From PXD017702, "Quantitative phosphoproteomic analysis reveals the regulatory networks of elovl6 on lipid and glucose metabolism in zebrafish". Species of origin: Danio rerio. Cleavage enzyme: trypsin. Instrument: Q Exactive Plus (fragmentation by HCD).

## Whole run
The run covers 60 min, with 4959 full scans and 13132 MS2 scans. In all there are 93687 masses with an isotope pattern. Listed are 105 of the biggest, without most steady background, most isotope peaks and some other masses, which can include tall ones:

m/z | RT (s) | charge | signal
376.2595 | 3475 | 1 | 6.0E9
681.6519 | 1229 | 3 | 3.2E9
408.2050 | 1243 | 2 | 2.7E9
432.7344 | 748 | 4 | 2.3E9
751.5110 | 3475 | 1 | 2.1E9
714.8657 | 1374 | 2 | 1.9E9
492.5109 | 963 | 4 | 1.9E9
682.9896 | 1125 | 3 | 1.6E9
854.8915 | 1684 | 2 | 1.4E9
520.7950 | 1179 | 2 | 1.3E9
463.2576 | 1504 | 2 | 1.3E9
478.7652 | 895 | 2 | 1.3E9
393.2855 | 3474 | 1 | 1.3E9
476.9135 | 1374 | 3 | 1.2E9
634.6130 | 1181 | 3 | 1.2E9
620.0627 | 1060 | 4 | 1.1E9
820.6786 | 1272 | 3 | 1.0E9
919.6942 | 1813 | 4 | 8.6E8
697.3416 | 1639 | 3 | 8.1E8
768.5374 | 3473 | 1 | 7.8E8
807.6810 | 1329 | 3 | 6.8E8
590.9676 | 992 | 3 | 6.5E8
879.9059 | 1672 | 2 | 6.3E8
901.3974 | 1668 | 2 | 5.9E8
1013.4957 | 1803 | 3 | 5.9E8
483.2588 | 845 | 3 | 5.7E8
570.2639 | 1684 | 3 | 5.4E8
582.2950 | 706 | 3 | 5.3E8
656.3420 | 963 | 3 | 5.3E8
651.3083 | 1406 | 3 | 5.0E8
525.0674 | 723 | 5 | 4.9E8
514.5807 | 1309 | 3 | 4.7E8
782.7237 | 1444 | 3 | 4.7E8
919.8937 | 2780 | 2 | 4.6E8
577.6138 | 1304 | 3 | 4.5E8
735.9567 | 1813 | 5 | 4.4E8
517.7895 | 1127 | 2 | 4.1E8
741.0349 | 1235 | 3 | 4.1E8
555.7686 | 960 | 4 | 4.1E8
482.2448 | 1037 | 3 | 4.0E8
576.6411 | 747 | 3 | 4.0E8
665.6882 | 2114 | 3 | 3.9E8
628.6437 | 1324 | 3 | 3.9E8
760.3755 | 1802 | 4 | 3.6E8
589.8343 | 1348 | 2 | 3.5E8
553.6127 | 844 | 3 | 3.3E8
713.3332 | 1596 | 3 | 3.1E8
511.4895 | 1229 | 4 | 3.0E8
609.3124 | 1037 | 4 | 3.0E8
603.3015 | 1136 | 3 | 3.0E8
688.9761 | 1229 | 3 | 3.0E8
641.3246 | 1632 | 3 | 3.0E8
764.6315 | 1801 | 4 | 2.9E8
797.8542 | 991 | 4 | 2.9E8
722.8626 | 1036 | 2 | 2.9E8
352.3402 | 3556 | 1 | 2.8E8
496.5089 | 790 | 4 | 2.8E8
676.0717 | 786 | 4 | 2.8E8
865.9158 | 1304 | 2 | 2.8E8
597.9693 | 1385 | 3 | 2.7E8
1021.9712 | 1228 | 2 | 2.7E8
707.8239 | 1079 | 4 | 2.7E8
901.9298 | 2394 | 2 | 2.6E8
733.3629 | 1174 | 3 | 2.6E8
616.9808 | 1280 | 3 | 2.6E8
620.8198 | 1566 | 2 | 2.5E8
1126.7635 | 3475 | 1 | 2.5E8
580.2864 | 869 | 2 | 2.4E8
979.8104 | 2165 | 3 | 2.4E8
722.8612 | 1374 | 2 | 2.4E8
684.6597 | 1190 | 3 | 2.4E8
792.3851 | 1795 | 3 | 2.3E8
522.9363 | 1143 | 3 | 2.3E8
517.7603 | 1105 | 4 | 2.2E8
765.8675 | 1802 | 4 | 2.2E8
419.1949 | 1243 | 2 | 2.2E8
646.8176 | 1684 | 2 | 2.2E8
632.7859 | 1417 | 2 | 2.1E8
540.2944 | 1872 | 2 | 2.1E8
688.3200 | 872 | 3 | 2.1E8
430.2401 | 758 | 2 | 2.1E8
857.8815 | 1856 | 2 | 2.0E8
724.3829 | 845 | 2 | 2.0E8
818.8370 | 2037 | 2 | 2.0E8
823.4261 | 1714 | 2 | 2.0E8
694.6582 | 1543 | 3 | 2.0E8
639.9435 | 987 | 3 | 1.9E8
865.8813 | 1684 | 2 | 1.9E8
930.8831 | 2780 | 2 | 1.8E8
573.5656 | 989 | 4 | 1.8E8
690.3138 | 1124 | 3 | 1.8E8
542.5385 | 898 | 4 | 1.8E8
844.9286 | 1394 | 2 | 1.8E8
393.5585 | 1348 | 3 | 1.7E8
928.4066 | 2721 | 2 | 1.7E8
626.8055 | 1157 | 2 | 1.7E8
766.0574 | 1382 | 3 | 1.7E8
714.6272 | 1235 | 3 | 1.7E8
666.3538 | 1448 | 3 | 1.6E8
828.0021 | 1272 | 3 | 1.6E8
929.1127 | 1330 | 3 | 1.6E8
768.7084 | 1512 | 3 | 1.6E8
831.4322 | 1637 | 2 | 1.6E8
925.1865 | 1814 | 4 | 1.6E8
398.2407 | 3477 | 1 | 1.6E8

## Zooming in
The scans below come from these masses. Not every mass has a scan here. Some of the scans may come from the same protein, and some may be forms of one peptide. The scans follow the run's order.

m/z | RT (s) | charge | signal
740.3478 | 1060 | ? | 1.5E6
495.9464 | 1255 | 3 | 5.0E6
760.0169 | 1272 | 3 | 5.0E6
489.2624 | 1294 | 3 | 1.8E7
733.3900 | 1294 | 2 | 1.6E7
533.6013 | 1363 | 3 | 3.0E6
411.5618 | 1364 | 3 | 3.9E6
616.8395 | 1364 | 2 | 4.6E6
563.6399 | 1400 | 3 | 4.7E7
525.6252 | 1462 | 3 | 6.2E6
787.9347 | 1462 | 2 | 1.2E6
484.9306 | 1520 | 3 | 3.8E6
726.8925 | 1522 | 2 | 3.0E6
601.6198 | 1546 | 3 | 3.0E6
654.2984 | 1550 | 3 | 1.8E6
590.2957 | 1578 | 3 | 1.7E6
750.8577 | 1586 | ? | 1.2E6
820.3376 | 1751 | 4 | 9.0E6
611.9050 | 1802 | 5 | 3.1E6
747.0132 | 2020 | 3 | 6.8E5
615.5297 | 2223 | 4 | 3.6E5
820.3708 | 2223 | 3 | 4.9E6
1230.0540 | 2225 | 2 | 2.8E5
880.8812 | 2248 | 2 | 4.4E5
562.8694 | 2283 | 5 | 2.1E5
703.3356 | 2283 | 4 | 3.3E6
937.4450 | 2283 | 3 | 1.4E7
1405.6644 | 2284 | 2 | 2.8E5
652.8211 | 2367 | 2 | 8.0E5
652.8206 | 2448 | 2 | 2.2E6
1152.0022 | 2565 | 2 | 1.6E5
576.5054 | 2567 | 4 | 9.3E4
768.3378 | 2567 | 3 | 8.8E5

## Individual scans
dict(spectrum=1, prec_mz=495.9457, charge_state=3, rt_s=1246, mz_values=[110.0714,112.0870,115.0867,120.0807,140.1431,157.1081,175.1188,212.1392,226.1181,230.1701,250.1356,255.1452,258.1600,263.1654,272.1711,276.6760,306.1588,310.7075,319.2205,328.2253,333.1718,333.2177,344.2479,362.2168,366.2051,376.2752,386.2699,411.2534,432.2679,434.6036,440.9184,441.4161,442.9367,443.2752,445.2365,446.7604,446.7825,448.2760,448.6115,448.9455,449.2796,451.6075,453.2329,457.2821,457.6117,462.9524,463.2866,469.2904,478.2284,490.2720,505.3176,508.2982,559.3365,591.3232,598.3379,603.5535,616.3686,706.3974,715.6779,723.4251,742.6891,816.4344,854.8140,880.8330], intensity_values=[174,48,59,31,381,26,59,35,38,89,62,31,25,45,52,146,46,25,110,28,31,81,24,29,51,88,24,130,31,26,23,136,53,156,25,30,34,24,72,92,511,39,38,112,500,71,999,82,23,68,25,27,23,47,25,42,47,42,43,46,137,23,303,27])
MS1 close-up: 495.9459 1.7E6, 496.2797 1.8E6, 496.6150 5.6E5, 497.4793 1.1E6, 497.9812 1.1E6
First choice: (+229.16)-RPS(+79.97)IPTPRPR
Posterior probability: 85%
Protein: B-cell linker protein isoform X1 (blnk, A0AC58H0T3)
Fragment matches: 175.1188 [y1] | 272.1711 [y2] | 263.1654 [y4(2+)] | 723.4251 [y6] | 362.2168 [y6(2+)] | 386.2699 [b1] | 157.1081 [y1-H2O] | 255.1452 [y2-NH3] | 508.2982 [y4-NH3] | 706.3974 [y6-NH3] | 276.6760 [b3-H3PO4(2+)] | 333.2177 [b4-H3PO4(2+)] | 432.2679 [b6-H3PO4(2+)] | 463.2866 [precursor-H3PO4(3+)] | 490.2720 [precursor-NH3(3+)] | 112.0870 [imm(R-NH3)] | 230.1701 [intact tag]

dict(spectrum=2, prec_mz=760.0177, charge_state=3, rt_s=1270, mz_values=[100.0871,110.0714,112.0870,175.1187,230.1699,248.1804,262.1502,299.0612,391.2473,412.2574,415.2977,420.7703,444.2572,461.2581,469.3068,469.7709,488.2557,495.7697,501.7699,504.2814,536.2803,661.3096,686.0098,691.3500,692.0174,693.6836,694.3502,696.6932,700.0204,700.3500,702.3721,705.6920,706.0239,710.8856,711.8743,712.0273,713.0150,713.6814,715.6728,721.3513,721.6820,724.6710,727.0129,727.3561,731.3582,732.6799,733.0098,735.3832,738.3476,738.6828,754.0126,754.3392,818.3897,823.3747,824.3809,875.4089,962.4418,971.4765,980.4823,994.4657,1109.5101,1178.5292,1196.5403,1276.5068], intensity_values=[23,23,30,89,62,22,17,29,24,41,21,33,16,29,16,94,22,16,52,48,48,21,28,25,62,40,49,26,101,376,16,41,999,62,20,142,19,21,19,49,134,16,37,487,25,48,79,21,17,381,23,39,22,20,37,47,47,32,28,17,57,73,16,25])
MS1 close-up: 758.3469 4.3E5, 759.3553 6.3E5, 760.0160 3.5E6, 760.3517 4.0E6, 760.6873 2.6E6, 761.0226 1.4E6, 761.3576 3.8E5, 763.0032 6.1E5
First choice: (+229.16)-M(+15.99)RPTRDS(+79.97)FSGSGWGAGQR
Posterior probability: 99%
Protein: A kinase (PRKA) anchor protein 8-like (akap8l, A0A0H2UKW6)
Fragment matches: 175.1187 [y1] | 488.2557 [y5] | 731.3582 [y7] | 818.3897 [y8] | 875.4089 [y9] | 962.4418 [y10] | 1109.5101 [y11] | 1276.5068 [y12] | 444.2572 [b5(2+)] | 501.7699 [b6(2+)] | 1178.5292 [y12-H3PO4] | 824.3809 [y16-H3PO4(2+)] | 469.3068 [b2-CH4SO] | 536.2803 [b7-H3PO4(2+)] | 727.3561 [precursor-H3PO4(3+)] | 738.6828 [precursor-CH4SO(3+)] | 754.0126 [precursor-H2O(3+)] | 754.3392 [precursor-NH3(3+)] | 112.0870 [imm(R-NH3)] | 230.1699 [intact tag]

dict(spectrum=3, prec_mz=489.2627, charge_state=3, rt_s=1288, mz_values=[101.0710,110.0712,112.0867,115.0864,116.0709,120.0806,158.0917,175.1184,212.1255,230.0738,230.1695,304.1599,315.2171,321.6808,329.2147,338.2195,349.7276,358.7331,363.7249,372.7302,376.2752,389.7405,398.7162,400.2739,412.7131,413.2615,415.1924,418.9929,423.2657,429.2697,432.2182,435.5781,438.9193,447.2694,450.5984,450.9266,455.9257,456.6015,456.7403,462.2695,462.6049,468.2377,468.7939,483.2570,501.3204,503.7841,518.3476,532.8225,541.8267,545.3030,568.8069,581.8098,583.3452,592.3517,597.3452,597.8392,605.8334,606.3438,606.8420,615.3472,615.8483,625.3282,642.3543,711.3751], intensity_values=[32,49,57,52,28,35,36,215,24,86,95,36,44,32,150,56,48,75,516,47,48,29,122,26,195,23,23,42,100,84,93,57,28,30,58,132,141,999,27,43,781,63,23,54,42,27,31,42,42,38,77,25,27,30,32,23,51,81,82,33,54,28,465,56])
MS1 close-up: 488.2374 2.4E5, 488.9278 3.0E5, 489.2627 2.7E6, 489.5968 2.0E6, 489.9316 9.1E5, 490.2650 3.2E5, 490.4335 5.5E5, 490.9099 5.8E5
First choice: (+229.16)-IGTRS(+79.97)PLQER
Posterior probability: 99%
Protein: Neutrophil cytosol factor 1 (ncf1, Q4Z8P3)
Fragment matches: 175.1184 [y1] | 304.1599 [y2] | 432.2182 [y3] | 545.3030 [y4] | 642.3543 [y5] | 321.6808 [y5(2+)] | 400.2739 [b2] | 501.3204 [b3] | 329.2147 [b4(2+)] | 412.7131 [b5(2+)] | 581.8098 [b8(2+)] | 158.0917 [y1-NH3] | 415.1924 [y3-NH3] | 625.3282 [y5-NH3] | 711.3751 [y6-H3PO4] | 363.7249 [b5-H3PO4(2+)] | 468.7939 [b7-H3PO4(2+)] | 532.8225 [b8-H3PO4(2+)] | 597.3452 [b9-H3PO4(2+)] | 456.6015 [precursor-H3PO4(3+)] | 483.2570 [precursor-H2O(3+)] | 101.0710 [imm(Q)] | 112.0867 [imm(R-NH3)] | 230.1695 [intact tag]

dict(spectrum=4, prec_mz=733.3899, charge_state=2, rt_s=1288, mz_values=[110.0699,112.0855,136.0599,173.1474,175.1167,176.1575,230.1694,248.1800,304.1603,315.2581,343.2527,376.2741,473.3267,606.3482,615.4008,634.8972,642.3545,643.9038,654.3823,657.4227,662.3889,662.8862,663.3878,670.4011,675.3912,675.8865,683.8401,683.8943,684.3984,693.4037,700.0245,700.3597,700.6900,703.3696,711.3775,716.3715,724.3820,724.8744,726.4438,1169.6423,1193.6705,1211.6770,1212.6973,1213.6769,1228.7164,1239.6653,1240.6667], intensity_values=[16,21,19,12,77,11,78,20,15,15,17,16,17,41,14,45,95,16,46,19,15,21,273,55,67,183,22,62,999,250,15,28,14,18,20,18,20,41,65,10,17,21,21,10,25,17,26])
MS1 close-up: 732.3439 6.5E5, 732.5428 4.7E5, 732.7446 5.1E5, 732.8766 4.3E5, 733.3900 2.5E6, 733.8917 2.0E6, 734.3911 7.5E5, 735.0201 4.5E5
Same neutral mass as scan 3, in a different charge state and at about the same time. Recurring here: that scan's y1, y2 and y5.
First choice: (+229.16)-IGTRS(+79.97)PLQER
Posterior probability: 99%
Protein: Neutrophil cytosol factor 1 (ncf1, Q4Z8P3)
Fragment matches: 175.1167 [y1] | 304.1603 [y2] | 642.3545 [y5] | 343.2527 [b1] | 657.4227 [b4] | 711.3775 [y6-H3PO4] | 726.4438 [b5-H3PO4] | 1193.6705 [b9-H3PO4] | 315.2581 [a1] | 473.3267 [a3] | 684.3984 [precursor-H3PO4(2+)] | 724.3820 [precursor-H2O(2+)] | 724.8744 [precursor-NH3(2+)] | 112.0855 [imm(R-NH3)] | 230.1694 [intact tag]

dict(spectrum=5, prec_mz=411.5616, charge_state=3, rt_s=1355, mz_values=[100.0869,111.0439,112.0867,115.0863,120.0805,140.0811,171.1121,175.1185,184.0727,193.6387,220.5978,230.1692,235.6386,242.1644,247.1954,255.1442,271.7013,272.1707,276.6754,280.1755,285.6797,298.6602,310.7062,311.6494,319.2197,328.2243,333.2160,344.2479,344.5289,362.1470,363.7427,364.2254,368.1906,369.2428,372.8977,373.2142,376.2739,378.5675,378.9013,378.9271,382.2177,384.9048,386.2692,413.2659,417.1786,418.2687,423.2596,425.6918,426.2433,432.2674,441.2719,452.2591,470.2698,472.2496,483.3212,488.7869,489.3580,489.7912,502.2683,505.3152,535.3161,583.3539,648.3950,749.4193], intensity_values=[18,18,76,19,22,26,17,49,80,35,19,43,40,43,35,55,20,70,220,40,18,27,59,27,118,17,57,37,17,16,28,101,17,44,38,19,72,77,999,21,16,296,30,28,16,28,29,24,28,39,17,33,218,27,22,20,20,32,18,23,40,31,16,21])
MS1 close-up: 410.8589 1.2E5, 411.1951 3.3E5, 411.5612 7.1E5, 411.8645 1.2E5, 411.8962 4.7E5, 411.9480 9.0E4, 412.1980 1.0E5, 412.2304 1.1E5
Relative to scan 1, this peptide measures about 253.15 Da lighter. Shared peaks include scan 1's b1, y1 and y2. Moved by the same mass, divided by the ion's charge: that scan's y6 to 470.2698 (y4 here), y6(2+) to 235.6386 (y4(2+) here).
First choice: (+229.16)-RPS(+79.97)IPTPR
Posterior probability: 99%
Protein: B-cell linker protein isoform X1 (blnk, A0AC58H0T3)
Fragment matches: 175.1185 [y1] | 272.1707 [y2] | 373.2142 [y3] | 470.2698 [y4] | 235.6386 [y4(2+)] | 583.3539 [y5] | 386.2692 [b1] | 193.6387 [b1(2+)] | 483.3212 [b2] | 242.1644 [b2(2+)] | 255.1442 [y2-NH3] | 452.2591 [y4-H2O] | 276.6754 [b3-H3PO4(2+)] | 333.2160 [b4-H3PO4(2+)] | 432.2674 [b6-H3PO4(2+)] | 472.2496 [b6-H2O(2+)] | 378.9013 [precursor-H3PO4(3+)] | 112.0867 [imm(R-NH3)] | 230.1692 [intact tag]

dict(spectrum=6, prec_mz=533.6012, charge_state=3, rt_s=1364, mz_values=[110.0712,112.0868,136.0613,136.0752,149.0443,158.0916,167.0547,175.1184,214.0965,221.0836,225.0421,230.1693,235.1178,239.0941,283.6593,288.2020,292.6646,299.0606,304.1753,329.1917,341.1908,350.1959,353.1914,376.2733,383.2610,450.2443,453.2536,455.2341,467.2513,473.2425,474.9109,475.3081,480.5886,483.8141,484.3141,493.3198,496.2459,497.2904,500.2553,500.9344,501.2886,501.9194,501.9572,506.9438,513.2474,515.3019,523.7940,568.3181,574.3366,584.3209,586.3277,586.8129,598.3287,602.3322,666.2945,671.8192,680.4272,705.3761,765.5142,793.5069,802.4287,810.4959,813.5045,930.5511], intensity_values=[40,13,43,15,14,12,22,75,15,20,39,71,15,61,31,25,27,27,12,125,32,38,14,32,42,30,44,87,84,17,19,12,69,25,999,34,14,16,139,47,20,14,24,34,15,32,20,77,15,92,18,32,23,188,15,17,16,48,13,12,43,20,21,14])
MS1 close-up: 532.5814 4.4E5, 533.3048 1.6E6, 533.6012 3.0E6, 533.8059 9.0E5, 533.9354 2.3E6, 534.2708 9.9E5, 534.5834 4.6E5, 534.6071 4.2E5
First choice: (+229.16)-PSTSPPHLGS(+79.97)PGR
Posterior probability: 99%
Protein: non-specific serine/threonine protein kinase (araf, Q5M7Y2)
Fragment matches: 175.1184 [y1] | 329.1917 [y3] | 666.2945 [y6] | 515.3019 [b3] | 602.3322 [b4] | 467.2513 [b7(2+)] | 523.7940 [b8(2+)] | 158.0916 [y1-NH3] | 455.2341 [y5-H3PO4] | 568.3181 [y6-H3PO4] | 705.3761 [y7-H3PO4] | 353.1914 [y7-H3PO4(2+)] | 802.4287 [y8-H3PO4] | 450.2443 [y9-H3PO4(2+)] | 497.2904 [b3-H2O] | 584.3209 [b4-H2O] | 586.8129 [b10-H3PO4(2+)] | 574.3366 [a4] | 110.0712 [imm(H)] | 112.0868 [imm(R-NH3)] | 230.1693 [intact tag]

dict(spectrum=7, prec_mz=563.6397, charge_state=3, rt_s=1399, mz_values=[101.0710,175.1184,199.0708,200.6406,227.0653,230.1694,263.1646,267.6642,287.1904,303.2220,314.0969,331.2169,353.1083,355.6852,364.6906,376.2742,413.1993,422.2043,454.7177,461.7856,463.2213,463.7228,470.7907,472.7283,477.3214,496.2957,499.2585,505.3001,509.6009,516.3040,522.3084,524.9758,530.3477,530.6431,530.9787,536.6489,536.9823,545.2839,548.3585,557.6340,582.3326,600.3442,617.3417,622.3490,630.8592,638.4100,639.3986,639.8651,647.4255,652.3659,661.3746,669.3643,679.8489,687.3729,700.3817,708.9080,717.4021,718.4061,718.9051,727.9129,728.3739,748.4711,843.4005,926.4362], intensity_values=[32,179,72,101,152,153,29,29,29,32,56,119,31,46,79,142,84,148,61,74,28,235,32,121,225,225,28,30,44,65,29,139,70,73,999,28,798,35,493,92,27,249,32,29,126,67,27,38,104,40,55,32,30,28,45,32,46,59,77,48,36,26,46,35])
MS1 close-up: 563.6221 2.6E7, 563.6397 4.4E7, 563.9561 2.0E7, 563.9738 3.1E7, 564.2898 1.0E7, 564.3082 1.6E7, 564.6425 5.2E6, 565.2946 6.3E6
First choice: (+229.16)-TPPLQRS(+79.97)PSQIR
Posterior probability: 98%
Protein: DENN domain-containing protein 5B (dennd5b, Q6NXD8)
Fragment matches: 175.1184 [y1] | 600.3442 [y5] | 679.8489 [y11(2+)] | 331.2169 [b1] | 638.4100 [b4] | 461.7856 [b6(2+)] | 545.2839 [b7(2+)] | 582.3326 [y5-H2O] | 669.3643 [y6-H3PO4] | 630.8592 [y11-H3PO4(2+)] | 496.2957 [b7-H3PO4(2+)] | 652.3659 [b10-H3PO4(2+)] | 708.9080 [b11-H3PO4(2+)] | 303.2220 [a1] | 530.9787 [precursor-H3PO4(3+)] | 557.6340 [precursor-H2O(3+)] | 101.0710 [imm(Q)] | 230.1694 [intact tag]

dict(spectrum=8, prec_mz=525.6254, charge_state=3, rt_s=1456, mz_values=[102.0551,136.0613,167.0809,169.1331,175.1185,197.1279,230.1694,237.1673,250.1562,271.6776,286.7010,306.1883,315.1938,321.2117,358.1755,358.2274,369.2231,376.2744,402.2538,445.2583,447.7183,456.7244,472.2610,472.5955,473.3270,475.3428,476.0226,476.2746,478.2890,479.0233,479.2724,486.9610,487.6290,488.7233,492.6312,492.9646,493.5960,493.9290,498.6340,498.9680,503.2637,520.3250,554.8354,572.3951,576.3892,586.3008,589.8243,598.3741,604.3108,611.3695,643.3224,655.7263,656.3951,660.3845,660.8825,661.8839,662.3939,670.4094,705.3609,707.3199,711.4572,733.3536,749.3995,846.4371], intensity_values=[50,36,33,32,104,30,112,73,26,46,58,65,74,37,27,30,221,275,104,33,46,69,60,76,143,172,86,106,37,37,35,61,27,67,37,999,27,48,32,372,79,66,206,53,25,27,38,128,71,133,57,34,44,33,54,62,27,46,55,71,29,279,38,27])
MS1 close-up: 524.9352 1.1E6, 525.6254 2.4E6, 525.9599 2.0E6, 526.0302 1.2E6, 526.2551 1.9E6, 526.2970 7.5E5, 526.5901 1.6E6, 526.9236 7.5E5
First choice: (+229.16)-TAPVITARS(+79.97)PPR
Posterior probability: 98%
Protein: a variant or close relative of B-cell linker protein isoform X1 (blnk, A0AC58H0T3)
Fragment matches: 175.1185 [y1] | 369.2231 [y3] | 402.2538 [b2] | 598.3741 [b4] | 711.4572 [b5] | 520.3250 [b8(2+)] | 554.8354 [b9-H3PO4(2+)] | 492.9646 [precursor-H3PO4(3+)] | 230.1694 [intact tag]

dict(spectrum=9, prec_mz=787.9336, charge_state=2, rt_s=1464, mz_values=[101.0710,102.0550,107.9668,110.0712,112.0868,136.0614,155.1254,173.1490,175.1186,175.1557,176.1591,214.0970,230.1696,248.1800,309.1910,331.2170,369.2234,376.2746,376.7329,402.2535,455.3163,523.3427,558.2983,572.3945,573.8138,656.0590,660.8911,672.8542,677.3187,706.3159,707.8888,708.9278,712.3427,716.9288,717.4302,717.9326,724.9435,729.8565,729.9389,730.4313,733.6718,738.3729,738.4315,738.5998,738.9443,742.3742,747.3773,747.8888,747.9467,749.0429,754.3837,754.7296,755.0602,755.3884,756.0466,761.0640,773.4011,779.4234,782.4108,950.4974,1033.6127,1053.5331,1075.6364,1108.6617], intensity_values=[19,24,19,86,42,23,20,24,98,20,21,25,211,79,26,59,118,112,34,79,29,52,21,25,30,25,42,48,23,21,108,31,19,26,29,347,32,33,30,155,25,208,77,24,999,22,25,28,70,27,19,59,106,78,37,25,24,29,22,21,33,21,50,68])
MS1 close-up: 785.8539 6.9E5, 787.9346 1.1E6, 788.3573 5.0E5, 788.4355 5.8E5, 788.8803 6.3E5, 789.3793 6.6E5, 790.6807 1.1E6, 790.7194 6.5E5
Same neutral mass as scan 8, at another charge and at about the same time. Recurring here: that scan's b2, y1 and y3.
First choice: (+229.16)-TAPVITARS(+79.97)PPR
Posterior probability: 85%
Protein: a variant or close relative of B-cell linker protein isoform X1 (blnk, A0AC58H0T3)
Fragment matches: 175.1186 [y1] | 369.2234 [y3] | 331.2170 [b1] | 402.2535 [b2] | 1075.6364 [y10-H3PO4] | 1108.6617 [b9-H3PO4] | 738.9443 [precursor-H3PO4(2+)] | 779.4234 [precursor-NH3(2+)] | 112.0868 [imm(R-NH3)] | 230.1696 [intact tag]

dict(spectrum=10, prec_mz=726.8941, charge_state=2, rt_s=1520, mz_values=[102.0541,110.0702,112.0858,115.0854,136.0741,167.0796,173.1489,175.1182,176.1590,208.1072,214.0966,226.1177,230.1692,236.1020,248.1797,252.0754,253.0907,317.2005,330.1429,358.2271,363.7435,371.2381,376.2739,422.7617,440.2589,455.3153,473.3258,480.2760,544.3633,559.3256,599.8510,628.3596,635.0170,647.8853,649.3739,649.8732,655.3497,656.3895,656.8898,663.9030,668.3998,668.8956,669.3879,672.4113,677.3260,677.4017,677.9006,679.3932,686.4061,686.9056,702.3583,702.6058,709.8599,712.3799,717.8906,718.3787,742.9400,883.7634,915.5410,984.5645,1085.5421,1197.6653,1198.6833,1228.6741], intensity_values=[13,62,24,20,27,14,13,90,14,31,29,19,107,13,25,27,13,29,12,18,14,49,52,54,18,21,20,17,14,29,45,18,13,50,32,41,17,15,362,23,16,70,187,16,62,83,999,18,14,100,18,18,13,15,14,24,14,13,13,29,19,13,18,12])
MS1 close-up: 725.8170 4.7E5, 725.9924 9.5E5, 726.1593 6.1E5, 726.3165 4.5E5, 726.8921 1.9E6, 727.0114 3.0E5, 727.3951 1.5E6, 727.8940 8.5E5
First choice: (+229.16)-SLEISRS(+79.97)PVR
Posterior probability: 99%
Protein: Uncharacterized protein LOC553526 (ZCWCC3, A0A0R4ITL2)
Fragment matches: 175.1182 [y1] | 371.2381 [y3] | 317.2005 [b1] | 559.3256 [b3] | 672.4113 [b4] | 915.5410 [b6] | 440.2589 [y4-H3PO4] | 984.5645 [b7-H3PO4] | 677.9006 [precursor-H3PO4(2+)] | 718.3787 [precursor-NH3(2+)] | 102.0541 [imm(E)] | 112.0858 [imm(R-NH3)] | 230.1692 [intact tag]

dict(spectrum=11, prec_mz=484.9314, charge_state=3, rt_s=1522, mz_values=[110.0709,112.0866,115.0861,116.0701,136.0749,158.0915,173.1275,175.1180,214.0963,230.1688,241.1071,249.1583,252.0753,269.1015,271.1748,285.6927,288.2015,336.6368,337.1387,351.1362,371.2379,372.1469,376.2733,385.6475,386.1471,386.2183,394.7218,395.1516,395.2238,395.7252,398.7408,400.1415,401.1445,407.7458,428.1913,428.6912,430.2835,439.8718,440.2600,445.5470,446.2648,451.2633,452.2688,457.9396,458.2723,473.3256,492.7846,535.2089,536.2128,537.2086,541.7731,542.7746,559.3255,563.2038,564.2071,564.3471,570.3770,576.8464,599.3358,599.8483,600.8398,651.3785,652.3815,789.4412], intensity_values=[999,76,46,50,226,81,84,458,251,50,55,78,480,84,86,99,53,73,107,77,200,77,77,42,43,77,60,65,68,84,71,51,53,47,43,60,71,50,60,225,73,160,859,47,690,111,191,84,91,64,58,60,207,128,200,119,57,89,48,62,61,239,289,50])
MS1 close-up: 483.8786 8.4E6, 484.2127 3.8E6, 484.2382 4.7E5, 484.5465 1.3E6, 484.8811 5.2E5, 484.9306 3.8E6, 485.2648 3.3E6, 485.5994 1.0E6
Same neutral mass as scan 10, at another charge and at about the same time. Shared peaks include that scan's b3, y1 and y3.
First choice: (+229.16)-SLEISRS(+79.97)PVR
Posterior probability: 85%
Alternatives: (+229.16)-SLEIS(+79.97)RSPVR [10%]
Protein: Uncharacterized protein LOC553526 (ZCWCC3, A0A0R4ITL2)
Fragment matches (best match): 175.1180 [y1] | 371.2379 [y3] | 430.2835 [b2] | 559.3255 [b3] | 458.2723 [b6(2+)] | 541.7731 [b7(2+)] | 158.0915 [y1-NH3] | 440.2600 [y4-H3PO4] | 398.7408 [y7-H3PO4(2+)] | 492.7846 [b7-H3PO4(2+)] | 452.2688 [precursor-H3PO4(3+)] | 112.0866 [imm(R-NH3)] | 230.1688 [intact tag]

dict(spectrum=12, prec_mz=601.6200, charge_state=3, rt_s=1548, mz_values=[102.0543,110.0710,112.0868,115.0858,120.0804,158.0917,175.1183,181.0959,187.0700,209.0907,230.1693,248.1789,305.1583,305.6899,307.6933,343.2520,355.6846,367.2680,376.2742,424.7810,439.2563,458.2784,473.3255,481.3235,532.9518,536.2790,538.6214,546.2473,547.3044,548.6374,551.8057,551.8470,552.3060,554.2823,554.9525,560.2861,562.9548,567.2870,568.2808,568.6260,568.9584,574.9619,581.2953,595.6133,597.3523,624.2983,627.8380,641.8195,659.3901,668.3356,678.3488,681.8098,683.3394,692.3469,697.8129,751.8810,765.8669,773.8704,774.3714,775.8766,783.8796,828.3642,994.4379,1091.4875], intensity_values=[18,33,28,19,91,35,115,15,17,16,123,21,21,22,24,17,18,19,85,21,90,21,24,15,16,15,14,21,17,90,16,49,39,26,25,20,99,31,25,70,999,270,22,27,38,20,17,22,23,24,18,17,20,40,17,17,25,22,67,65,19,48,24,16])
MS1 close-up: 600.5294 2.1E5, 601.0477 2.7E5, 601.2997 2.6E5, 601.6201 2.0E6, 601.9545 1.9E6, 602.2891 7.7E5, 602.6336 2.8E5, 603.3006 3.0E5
First choice: (+229.16)-IDRPPS(+79.97)C(+57.02)TGSTFR
Posterior probability: 99%
Protein: Pre-mRNA cleavage complex 2 protein Pcf11 (pcf11, Q5U393)
Fragment matches: 175.1183 [y1] | 567.2870 [y5] | 668.3356 [y6] | 828.3642 [y7] | 343.2520 [b1] | 458.2784 [b2] | 307.6933 [b3(2+)] | 158.0917 [y1-NH3] | 305.1583 [y2-NH3] | 994.4379 [y9-H3PO4] | 1091.4875 [y10-H3PO4] | 546.2473 [y10-H3PO4(2+)] | 624.2983 [y11-H3PO4(2+)] | 597.3523 [b3-NH3] | 439.2563 [b6-H3PO4(2+)] | 641.8195 [b10-H3PO4(2+)] | 681.8098 [b10-H2O(2+)] | 692.3469 [b11-H3PO4(2+)] | 568.9584 [precursor-H3PO4(3+)] | 595.6133 [precursor-H2O(3+)] | 112.0868 [imm(R-NH3)] | 120.0804 [imm(F)] | 230.1693 [intact tag]

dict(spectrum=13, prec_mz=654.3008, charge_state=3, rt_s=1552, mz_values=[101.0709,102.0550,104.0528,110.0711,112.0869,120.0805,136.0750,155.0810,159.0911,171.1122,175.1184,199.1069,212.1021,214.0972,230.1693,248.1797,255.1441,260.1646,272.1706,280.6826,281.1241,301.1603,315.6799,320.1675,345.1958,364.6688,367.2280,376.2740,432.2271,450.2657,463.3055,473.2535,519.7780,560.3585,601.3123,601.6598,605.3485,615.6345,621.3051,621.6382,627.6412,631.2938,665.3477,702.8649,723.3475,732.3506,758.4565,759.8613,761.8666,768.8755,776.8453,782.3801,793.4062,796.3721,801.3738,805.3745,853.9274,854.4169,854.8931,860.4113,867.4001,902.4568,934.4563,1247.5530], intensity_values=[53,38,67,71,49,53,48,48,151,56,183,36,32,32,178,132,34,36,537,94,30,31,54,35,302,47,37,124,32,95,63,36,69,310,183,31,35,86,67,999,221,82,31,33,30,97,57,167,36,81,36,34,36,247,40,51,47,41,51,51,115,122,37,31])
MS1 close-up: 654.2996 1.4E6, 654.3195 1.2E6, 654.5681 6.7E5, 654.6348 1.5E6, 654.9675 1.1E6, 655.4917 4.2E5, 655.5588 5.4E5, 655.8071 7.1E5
First choice: (+229.16)-DSFSGSGWGAGQRS(+79.97)PR
Posterior probability: 90%
Protein: A kinase (PRKA) anchor protein 8-like (akap8l, A0A0H2UKW6)
Fragment matches: 175.1184 [y1] | 272.1706 [y2] | 345.1958 [b1] | 432.2271 [b2] | 723.3475 [b5] | 867.4001 [b7] | 761.8666 [b13(2+)] | 255.1441 [y2-NH3] | 759.8613 [y15-H3PO4(2+)] | 796.3721 [b14-H3PO4(2+)] | 621.6382 [precursor-H3PO4(3+)] | 101.0709 [imm(Q)] | 112.0869 [imm(R-NH3)] | 120.0805 [imm(F)] | 159.0911 [imm(W)] | 230.1693 [intact tag]

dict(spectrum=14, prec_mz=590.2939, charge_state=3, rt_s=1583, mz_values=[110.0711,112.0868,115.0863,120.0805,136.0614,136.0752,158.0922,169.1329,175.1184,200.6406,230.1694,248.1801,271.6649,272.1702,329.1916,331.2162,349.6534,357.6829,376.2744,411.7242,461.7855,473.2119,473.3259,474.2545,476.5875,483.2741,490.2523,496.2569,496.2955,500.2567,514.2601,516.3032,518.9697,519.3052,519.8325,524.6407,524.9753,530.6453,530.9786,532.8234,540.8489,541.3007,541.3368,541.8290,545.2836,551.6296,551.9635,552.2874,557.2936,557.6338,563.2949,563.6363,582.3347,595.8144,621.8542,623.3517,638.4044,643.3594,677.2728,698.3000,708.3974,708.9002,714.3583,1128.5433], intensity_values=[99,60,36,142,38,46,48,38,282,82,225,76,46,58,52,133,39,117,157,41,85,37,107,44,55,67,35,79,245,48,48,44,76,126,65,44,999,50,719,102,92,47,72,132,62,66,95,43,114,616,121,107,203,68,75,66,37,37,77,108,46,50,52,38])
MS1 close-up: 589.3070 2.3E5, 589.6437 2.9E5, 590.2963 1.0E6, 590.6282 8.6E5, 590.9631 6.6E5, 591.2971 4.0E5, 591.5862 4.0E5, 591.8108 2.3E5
Relative to scan 7, this peptide measures about 79.96 Da heavier. Shared peaks include scan 7's b1, b4, b6(2+), b7(2+) and y1.
First choice: (+229.16)-TPPLQRS(+79.97)PS(+79.97)QIR
Posterior probability: 90%
Protein: DENN domain-containing protein 5B (dennd5b, Q6NXD8)
Fragment matches: 175.1184 [y1] | 331.2162 [b1] | 638.4044 [b4] | 461.7855 [b6(2+)] | 545.2836 [b7(2+)] | 158.0922 [y1-NH3] | 582.3347 [y5-H3PO4] | 496.2955 [b7-H3PO4(2+)] | 557.6338 [precursor-H3PO4(3+)] | 112.0868 [imm(R-NH3)] | 230.1694 [intact tag]

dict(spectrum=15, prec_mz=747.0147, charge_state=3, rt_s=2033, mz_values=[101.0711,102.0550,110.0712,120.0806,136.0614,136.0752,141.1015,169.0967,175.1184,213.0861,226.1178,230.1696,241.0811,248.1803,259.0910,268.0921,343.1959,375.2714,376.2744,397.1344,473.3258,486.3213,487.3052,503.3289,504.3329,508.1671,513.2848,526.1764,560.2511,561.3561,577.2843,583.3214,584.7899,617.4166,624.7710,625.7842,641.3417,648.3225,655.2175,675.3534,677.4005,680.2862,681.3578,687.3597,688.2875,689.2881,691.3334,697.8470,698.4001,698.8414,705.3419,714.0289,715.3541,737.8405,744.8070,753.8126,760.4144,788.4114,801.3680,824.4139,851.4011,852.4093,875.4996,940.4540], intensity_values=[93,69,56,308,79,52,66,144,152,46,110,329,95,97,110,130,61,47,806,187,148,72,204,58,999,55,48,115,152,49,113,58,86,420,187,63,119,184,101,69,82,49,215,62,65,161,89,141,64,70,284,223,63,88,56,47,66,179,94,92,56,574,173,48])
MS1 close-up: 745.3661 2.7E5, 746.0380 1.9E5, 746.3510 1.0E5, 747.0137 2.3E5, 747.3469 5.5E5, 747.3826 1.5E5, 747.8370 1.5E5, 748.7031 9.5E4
First choice: (+229.16)-M(+15.99)EAAGFTS(+79.97)DEEEIQK(+229.16)
Posterior probability: 85%
Alternatives: (+229.16)-M(+15.99)EAAGFT(+79.97)SDEEEIQK(+229.16) [10%]
Protein: Protein canopy homolog 3 (cnpy3, A3KNS2)
Fragment matches (best match): 376.2744 [y1] | 504.3329 [y2] | 617.4166 [y3] | 875.4996 [y5] | 577.2843 [b3] | 648.3225 [b4] | 705.3419 [b5] | 852.4093 [b6] | 486.3213 [y2-H2O] | 487.3052 [y2-NH3] | 513.2848 [b3-CH4SO] | 641.3417 [b5-CH4SO] | 788.4114 [b6-CH4SO] | 824.4139 [a6] | 241.0811 [internal-EE-H2O] | 259.0910 [internal-EE] | 101.0711 [imm(Q)] | 102.0550 [imm(E)] | 120.0806 [imm(F)] | 230.1696 [intact tag]

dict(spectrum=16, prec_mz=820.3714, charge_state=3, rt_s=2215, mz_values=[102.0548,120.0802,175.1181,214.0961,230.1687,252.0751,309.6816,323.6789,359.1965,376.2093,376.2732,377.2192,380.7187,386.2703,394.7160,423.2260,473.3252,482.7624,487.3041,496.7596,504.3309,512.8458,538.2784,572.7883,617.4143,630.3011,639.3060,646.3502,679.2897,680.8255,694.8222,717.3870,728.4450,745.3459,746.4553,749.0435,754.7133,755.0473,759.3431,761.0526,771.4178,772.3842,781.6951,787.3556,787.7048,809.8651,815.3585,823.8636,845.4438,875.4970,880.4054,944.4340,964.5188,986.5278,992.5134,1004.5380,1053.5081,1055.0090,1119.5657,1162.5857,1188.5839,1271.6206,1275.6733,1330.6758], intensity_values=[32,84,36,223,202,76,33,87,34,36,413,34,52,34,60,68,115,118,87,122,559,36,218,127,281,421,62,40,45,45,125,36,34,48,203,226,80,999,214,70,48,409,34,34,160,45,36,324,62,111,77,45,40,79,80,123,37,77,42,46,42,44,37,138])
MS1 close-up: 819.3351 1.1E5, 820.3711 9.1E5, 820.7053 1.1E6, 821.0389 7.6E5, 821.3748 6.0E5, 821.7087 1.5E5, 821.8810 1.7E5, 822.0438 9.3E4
Relative to scan 15, the neutral mass is about 220.07 Da heavier. Shared peaks include that scan's y1, y2, y3 and y5.
First choice: (+229.16)-RMEAAGFT(+79.97)S(+79.97)DEEEIQK(+229.16)
Posterior probability: 99%
Protein: Protein canopy homolog 3 (cnpy3, A3KNS2)
Fragment matches: 376.2732 [y1] | 504.3309 [y2] | 617.4143 [y3] | 746.4553 [y4] | 875.4970 [y5] | 1004.5380 [y6] | 1119.5657 [y7] | 386.2703 [b1] | 646.3502 [b3] | 323.6789 [b3(2+)] | 717.3870 [b4] | 359.1965 [b4(2+)] | 394.7160 [b5(2+)] | 845.4438 [b6] | 423.2260 [b6(2+)] | 992.5134 [b7] | 496.7596 [b7(2+)] | 487.3041 [y2-NH3] | 728.4450 [y4-H2O] | 986.5278 [y6-H2O] | 1188.5839 [y8-H3PO4] | 538.2784 [b8-H3PO4(2+)] | 679.2897 [b10-H3PO4(2+)] | 964.5188 [a7] | 787.7048 [precursor-H3PO4(3+)] | 102.0548 [imm(E)] | 120.0802 [imm(F)] | 230.1687 [intact tag]

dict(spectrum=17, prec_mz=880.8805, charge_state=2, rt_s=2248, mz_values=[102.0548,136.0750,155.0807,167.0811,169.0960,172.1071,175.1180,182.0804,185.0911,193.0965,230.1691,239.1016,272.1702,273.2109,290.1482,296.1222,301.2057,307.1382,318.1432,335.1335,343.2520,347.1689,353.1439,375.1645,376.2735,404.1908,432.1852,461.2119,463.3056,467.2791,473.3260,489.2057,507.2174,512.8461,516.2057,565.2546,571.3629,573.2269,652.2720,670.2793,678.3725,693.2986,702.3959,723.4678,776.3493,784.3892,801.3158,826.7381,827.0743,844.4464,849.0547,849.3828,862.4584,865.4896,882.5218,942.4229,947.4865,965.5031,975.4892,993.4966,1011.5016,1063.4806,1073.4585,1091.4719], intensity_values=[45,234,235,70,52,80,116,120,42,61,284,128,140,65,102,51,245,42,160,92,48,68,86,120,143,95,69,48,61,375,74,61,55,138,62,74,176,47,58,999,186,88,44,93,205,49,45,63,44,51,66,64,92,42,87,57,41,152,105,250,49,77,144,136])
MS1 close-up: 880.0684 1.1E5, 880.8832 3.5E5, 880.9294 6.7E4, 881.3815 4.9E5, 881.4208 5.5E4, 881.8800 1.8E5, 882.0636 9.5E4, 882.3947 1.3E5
First choice: (+229.16)-APS(+79.97)PNPSMPGYGGGY
Posterior probability: 99%
Protein: Annexin (anxa11a, B8A4V2)
Fragment matches: 182.0804 [y1] | 239.1016 [y2] | 296.1222 [y3] | 353.1439 [y4] | 516.2057 [y5] | 573.2269 [y6] | 670.2793 [y7] | 801.3158 [y8] | 301.2057 [b1] | 565.2546 [b3] | 776.3493 [b5] | 1091.4719 [b8] | 335.1335 [y4-H2O] | 467.2791 [b3-H3PO4] | 678.3725 [b5-H3PO4] | 862.4584 [b7-H3PO4] | 942.4229 [b7-H2O] | 993.4966 [b8-H3PO4] | 1073.4585 [b8-H2O] | 273.2109 [a1] | 1063.4806 [a8] | 155.0807 [internal-PG] | 167.0811 [internal-PS-H2O] | 185.0911 [internal-PS] | 318.1432 [internal-PGY] | 375.1645 [internal-PGYG] | 432.1852 [internal-PGYGG] | 489.2057 [internal-PGYGGG] | 136.0750 [imm(Y)] | 230.1691 [intact tag]

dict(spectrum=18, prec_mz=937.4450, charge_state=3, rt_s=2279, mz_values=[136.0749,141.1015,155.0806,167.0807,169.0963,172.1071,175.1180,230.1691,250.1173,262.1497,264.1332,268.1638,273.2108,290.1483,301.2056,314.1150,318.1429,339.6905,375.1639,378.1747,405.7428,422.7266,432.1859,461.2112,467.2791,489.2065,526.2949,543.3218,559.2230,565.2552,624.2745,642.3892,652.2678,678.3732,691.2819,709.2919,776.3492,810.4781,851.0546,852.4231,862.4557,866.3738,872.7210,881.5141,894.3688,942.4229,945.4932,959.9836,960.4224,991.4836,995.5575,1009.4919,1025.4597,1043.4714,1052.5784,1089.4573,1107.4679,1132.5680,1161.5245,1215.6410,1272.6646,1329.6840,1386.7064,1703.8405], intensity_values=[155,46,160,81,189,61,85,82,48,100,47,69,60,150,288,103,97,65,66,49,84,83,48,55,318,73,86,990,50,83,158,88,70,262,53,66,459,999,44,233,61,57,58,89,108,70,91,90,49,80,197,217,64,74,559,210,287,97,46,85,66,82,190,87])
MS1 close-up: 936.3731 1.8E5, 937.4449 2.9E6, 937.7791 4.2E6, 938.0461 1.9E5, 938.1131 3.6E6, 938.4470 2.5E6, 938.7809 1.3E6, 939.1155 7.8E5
Against scan 17, this peptide measures about 1049.57 Da heavier. Shared peaks include that scan's b1, b3 and b5.
First choice: (+229.16)-APS(+79.97)PNPSM(+15.99)PGYGGGYGGGAPAVPAISR
Posterior probability: 99%
Protein: Annexin (anxa11a, B8A4V2)
Fragment matches: 175.1180 [y1] | 262.1497 [y2] | 543.3218 [y5] | 642.3892 [y6] | 810.4781 [y8] | 405.7428 [y8(2+)] | 881.5141 [y9] | 995.5575 [y11] | 1052.5784 [y12] | 1215.6410 [y13] | 1272.6646 [y14] | 1329.6840 [y15] | 1386.7064 [y16] | 1703.8405 [y19] | 852.4231 [y19(2+)] | 301.2056 [b1] | 565.2552 [b3] | 776.3492 [b5] | 1107.4679 [b8] | 526.2949 [y5-NH3] | 467.2791 [b3-H3PO4] | 678.3732 [b5-H3PO4] | 862.4557 [b7-H3PO4] | 942.4229 [b7-H2O] | 1009.4919 [b8-H3PO4] | 1043.4714 [b8-CH4SO] | 1089.4573 [b8-H2O] | 273.2108 [a1] | 141.1015 [internal-AP-CO] | 155.0806 [internal-PG] | 169.0963 [internal-AP] | 268.1638 [internal-PAV] | 318.1429 [internal-PGY] | 375.1639 [internal-PGYG] | 432.1859 [internal-PGYGG] | 489.2065 [internal-PGYGGG] | 136.0749 [imm(Y)] | 230.1691 [intact tag]

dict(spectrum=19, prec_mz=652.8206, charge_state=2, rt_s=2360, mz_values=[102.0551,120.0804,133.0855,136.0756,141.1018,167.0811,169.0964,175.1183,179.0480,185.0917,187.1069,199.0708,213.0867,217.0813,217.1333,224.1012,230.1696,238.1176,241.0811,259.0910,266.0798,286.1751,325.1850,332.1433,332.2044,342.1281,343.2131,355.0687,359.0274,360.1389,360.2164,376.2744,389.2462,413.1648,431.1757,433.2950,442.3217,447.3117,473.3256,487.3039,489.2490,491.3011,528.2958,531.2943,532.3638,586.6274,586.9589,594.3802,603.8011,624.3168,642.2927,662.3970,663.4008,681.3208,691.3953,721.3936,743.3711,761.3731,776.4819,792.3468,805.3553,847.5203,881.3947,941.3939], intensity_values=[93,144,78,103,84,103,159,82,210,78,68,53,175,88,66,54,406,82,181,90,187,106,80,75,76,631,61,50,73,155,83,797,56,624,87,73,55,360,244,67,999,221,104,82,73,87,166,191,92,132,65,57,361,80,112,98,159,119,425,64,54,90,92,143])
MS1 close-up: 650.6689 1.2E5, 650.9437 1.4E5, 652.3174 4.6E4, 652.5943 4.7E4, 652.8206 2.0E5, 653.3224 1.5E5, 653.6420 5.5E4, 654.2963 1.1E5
First choice: (+42.01)-SETAIS(+79.97)FAK(+229.16)
Posterior probability: 99%
Protein: ADP/ATP translocase (slc25a5, Q8JHI0)
Fragment matches: 376.2744 [y1] | 447.3117 [y2] | 594.3802 [y3] | 761.3731 [y4] | 259.0910 [b2] | 360.1389 [b3] | 431.1757 [b4] | 663.4008 [y4-H3PO4] | 743.3711 [y4-H2O] | 332.2044 [y4-H3PO4(2+)] | 776.4819 [y5-H3PO4] | 847.5203 [y6-H3PO4] | 241.0811 [b2-H2O] | 342.1281 [b3-H2O] | 413.1648 [b4-H2O] | 102.0551 [a1] | 332.1433 [a3] | 286.1751 [internal-TAI] | 120.0804 [imm(F)] | 230.1696 [intact tag]

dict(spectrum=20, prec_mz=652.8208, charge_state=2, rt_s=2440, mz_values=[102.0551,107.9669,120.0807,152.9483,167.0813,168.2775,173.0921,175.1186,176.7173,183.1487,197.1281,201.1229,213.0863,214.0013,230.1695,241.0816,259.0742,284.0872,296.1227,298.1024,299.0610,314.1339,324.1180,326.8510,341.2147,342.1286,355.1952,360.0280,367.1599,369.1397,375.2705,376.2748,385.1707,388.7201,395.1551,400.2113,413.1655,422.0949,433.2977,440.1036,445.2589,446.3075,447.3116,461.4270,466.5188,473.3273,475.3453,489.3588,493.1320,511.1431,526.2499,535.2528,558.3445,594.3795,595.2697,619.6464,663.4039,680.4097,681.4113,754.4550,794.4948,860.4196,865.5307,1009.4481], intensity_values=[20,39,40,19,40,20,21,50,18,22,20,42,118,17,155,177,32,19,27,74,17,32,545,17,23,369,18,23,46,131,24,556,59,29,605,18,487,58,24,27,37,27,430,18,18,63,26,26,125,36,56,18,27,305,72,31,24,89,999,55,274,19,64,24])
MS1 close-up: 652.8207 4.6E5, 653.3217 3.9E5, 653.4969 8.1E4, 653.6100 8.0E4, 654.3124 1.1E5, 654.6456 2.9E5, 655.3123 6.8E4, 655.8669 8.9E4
The same precursor as scan 19. A modification may sit on another residue here, which would move the fragments between the two sites. Recurring here: scan 19's y1, y2 and y3.
First choice: (+42.01)-S(+79.97)ETAISFAK(+229.16)
Posterior probability: 95%
Protein: ADP/ATP translocase (slc25a5, Q8JHI0)
Fragment matches: 376.2748 [y1] | 447.3116 [y2] | 594.3795 [y3] | 681.4113 [y4] | 794.4948 [y5] | 865.5307 [y6] | 440.1036 [b3] | 511.1431 [b4] | 663.4039 [y4-H2O] | 241.0816 [b2-H3PO4] | 342.1286 [b3-H3PO4] | 422.0949 [b3-H2O] | 413.1655 [b4-H3PO4] | 493.1320 [b4-H2O] | 526.2499 [b5-H3PO4] | 173.0921 [internal-TA] | 201.1229 [internal-IS] | 102.0551 [imm(E)] | 120.0807 [imm(F)] | 230.1695 [intact tag]

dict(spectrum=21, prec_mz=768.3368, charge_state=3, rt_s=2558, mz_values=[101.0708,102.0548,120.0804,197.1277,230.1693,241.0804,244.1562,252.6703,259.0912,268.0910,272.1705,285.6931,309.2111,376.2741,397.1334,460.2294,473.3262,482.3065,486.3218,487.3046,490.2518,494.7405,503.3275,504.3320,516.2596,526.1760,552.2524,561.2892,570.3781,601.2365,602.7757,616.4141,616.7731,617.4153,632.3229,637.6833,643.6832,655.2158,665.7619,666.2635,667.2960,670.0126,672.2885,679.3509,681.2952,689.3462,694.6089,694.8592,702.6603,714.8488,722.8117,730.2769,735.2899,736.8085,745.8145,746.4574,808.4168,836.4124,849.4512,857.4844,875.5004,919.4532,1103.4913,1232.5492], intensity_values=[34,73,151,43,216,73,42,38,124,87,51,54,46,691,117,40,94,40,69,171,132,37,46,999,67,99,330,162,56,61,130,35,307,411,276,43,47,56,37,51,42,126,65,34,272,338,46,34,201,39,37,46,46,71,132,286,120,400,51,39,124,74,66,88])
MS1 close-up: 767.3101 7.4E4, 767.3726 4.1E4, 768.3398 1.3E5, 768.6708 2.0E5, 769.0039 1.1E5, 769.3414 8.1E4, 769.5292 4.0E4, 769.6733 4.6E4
Against scan 15, this peptide measures about 63.97 Da heavier. The peaks in common include that scan's y1, y2, y3 and y5.
First choice: (+229.16)-MEAAGFT(+79.97)S(+79.97)DEEEIQK(+229.16)
Posterior probability: 99%
Protein: Protein canopy homolog 3 (cnpy3, A3KNS2)
Fragment matches: 376.2741 [y1] | 504.3320 [y2] | 252.6703 [y2(2+)] | 617.4153 [y3] | 309.2111 [y3(2+)] | 746.4574 [y4] | 875.5004 [y5] | 490.2518 [b2] | 561.2892 [b3] | 632.3229 [b4] | 689.3462 [b5] | 836.4124 [b6] | 486.3218 [y2-H2O] | 487.3046 [y2-NH3] | 244.1562 [y2-NH3(2+)] | 857.4844 [y5-H2O] | 919.4532 [b7-H3PO4] | 808.4168 [a6] | 241.0804 [internal-EE-H2O] | 259.0912 [internal-EE] | 101.0708 [imm(Q)] | 102.0548 [imm(E)] | 120.0804 [imm(F)] | 230.1693 [intact tag]

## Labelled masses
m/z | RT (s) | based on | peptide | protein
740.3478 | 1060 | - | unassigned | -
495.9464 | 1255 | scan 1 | (+229.16)-RPS(+79.97)IPTPRPR | blnk
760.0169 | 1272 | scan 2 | (+229.16)-M(+15.99)RPTRDS(+79.97)FSGSGWGAGQR | akap8l
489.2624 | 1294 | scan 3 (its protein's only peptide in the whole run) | (+229.16)-IGTRS(+79.97)PLQER | ncf1 (rests on one peptide)
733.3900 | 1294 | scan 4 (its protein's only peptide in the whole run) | (+229.16)-IGTRS(+79.97)PLQER | ncf1 (rests on one peptide)
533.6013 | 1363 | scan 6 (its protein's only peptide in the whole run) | (+229.16)-PSTSPPHLGS(+79.97)PGR | araf (rests on one peptide)
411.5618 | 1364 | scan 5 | (+229.16)-RPS(+79.97)IPTPR | blnk
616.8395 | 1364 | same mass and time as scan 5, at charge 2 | (+229.16)-RPS(+79.97)IPTPR | blnk
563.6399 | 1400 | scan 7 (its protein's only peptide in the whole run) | (+229.16)-TPPLQRS(+79.97)PSQIR | dennd5b (rests on one peptide)
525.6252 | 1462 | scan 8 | (+229.16)-TAPVITARS(+79.97)PPR | a variant or close relative of blnk
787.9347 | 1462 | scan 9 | (+229.16)-TAPVITARS(+79.97)PPR | a variant or close relative of blnk
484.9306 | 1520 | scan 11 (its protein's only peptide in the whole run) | (+229.16)-SLEISRS(+79.97)PVR (site uncertain) | ZCWCC3 (rests on one peptide)
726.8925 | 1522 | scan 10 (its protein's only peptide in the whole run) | (+229.16)-SLEISRS(+79.97)PVR | ZCWCC3 (rests on one peptide)
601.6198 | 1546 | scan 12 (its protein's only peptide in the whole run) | (+229.16)-IDRPPS(+79.97)C(+57.02)TGSTFR | pcf11 (rests on one peptide)
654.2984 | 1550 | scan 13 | (+229.16)-DSFSGSGWGAGQRS(+79.97)PR | akap8l
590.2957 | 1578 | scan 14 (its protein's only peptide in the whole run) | (+229.16)-TPPLQRS(+79.97)PS(+79.97)QIR | dennd5b (rests on one peptide)
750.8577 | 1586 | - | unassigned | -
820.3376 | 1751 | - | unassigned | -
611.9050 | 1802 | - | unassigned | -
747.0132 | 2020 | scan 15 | (+229.16)-M(+15.99)EAAGFTS(+79.97)DEEEIQK(+229.16) (site uncertain) | cnpy3
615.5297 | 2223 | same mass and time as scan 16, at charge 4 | (+229.16)-RMEAAGFT(+79.97)S(+79.97)DEEEIQK(+229.16) | cnpy3
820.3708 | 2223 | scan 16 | (+229.16)-RMEAAGFT(+79.97)S(+79.97)DEEEIQK(+229.16) | cnpy3
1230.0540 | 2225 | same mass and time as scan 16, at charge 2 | (+229.16)-RMEAAGFT(+79.97)S(+79.97)DEEEIQK(+229.16) | cnpy3
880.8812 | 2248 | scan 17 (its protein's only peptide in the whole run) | (+229.16)-APS(+79.97)PNPSMPGYGGGY | anxa11a (rests on one peptide)
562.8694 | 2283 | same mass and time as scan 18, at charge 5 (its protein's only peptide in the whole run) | (+229.16)-APS(+79.97)PNPSM(+15.99)PGYGGGYGGGAPAVPAISR | anxa11a (rests on one peptide)
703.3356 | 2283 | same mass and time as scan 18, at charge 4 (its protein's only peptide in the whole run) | (+229.16)-APS(+79.97)PNPSM(+15.99)PGYGGGYGGGAPAVPAISR | anxa11a (rests on one peptide)
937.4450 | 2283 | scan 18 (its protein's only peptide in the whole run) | (+229.16)-APS(+79.97)PNPSM(+15.99)PGYGGGYGGGAPAVPAISR | anxa11a (rests on one peptide)
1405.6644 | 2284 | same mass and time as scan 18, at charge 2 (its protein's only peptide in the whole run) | (+229.16)-APS(+79.97)PNPSM(+15.99)PGYGGGYGGGAPAVPAISR | anxa11a (rests on one peptide)
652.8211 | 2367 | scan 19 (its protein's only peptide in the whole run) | (+42.01)-SETAIS(+79.97)FAK(+229.16) | slc25a5 (rests on one peptide)
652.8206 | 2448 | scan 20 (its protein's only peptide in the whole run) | (+42.01)-S(+79.97)ETAISFAK(+229.16) | slc25a5 (rests on one peptide)
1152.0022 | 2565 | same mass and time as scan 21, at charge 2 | (+229.16)-MEAAGFT(+79.97)S(+79.97)DEEEIQK(+229.16) | cnpy3
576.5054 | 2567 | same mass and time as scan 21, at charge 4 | (+229.16)-MEAAGFT(+79.97)S(+79.97)DEEEIQK(+229.16) | cnpy3
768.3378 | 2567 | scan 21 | (+229.16)-MEAAGFT(+79.97)S(+79.97)DEEEIQK(+229.16) | cnpy3

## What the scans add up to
- Scans 1, 5, 8 and 9: 3 peptides of B-cell linker protein isoform X1 (blnk, A0AC58H0T3) or of its close relatives.
- Scans 2 and 13: 2 peptides of A kinase (PRKA) anchor protein 8-like (akap8l, A0A0H2UKW6). These scans cover residues 160-180 of its 645 residues.
- Scans 15, 16 and 21: 2 peptides of Protein canopy homolog 3 (cnpy3, A3KNS2). These scans cover residues 250-265 of its 276 residues.
- Scans 17 and 18: 2 peptides of Annexin (anxa11a, B8A4V2). These scans cover residues 183-209 of its 526 residues.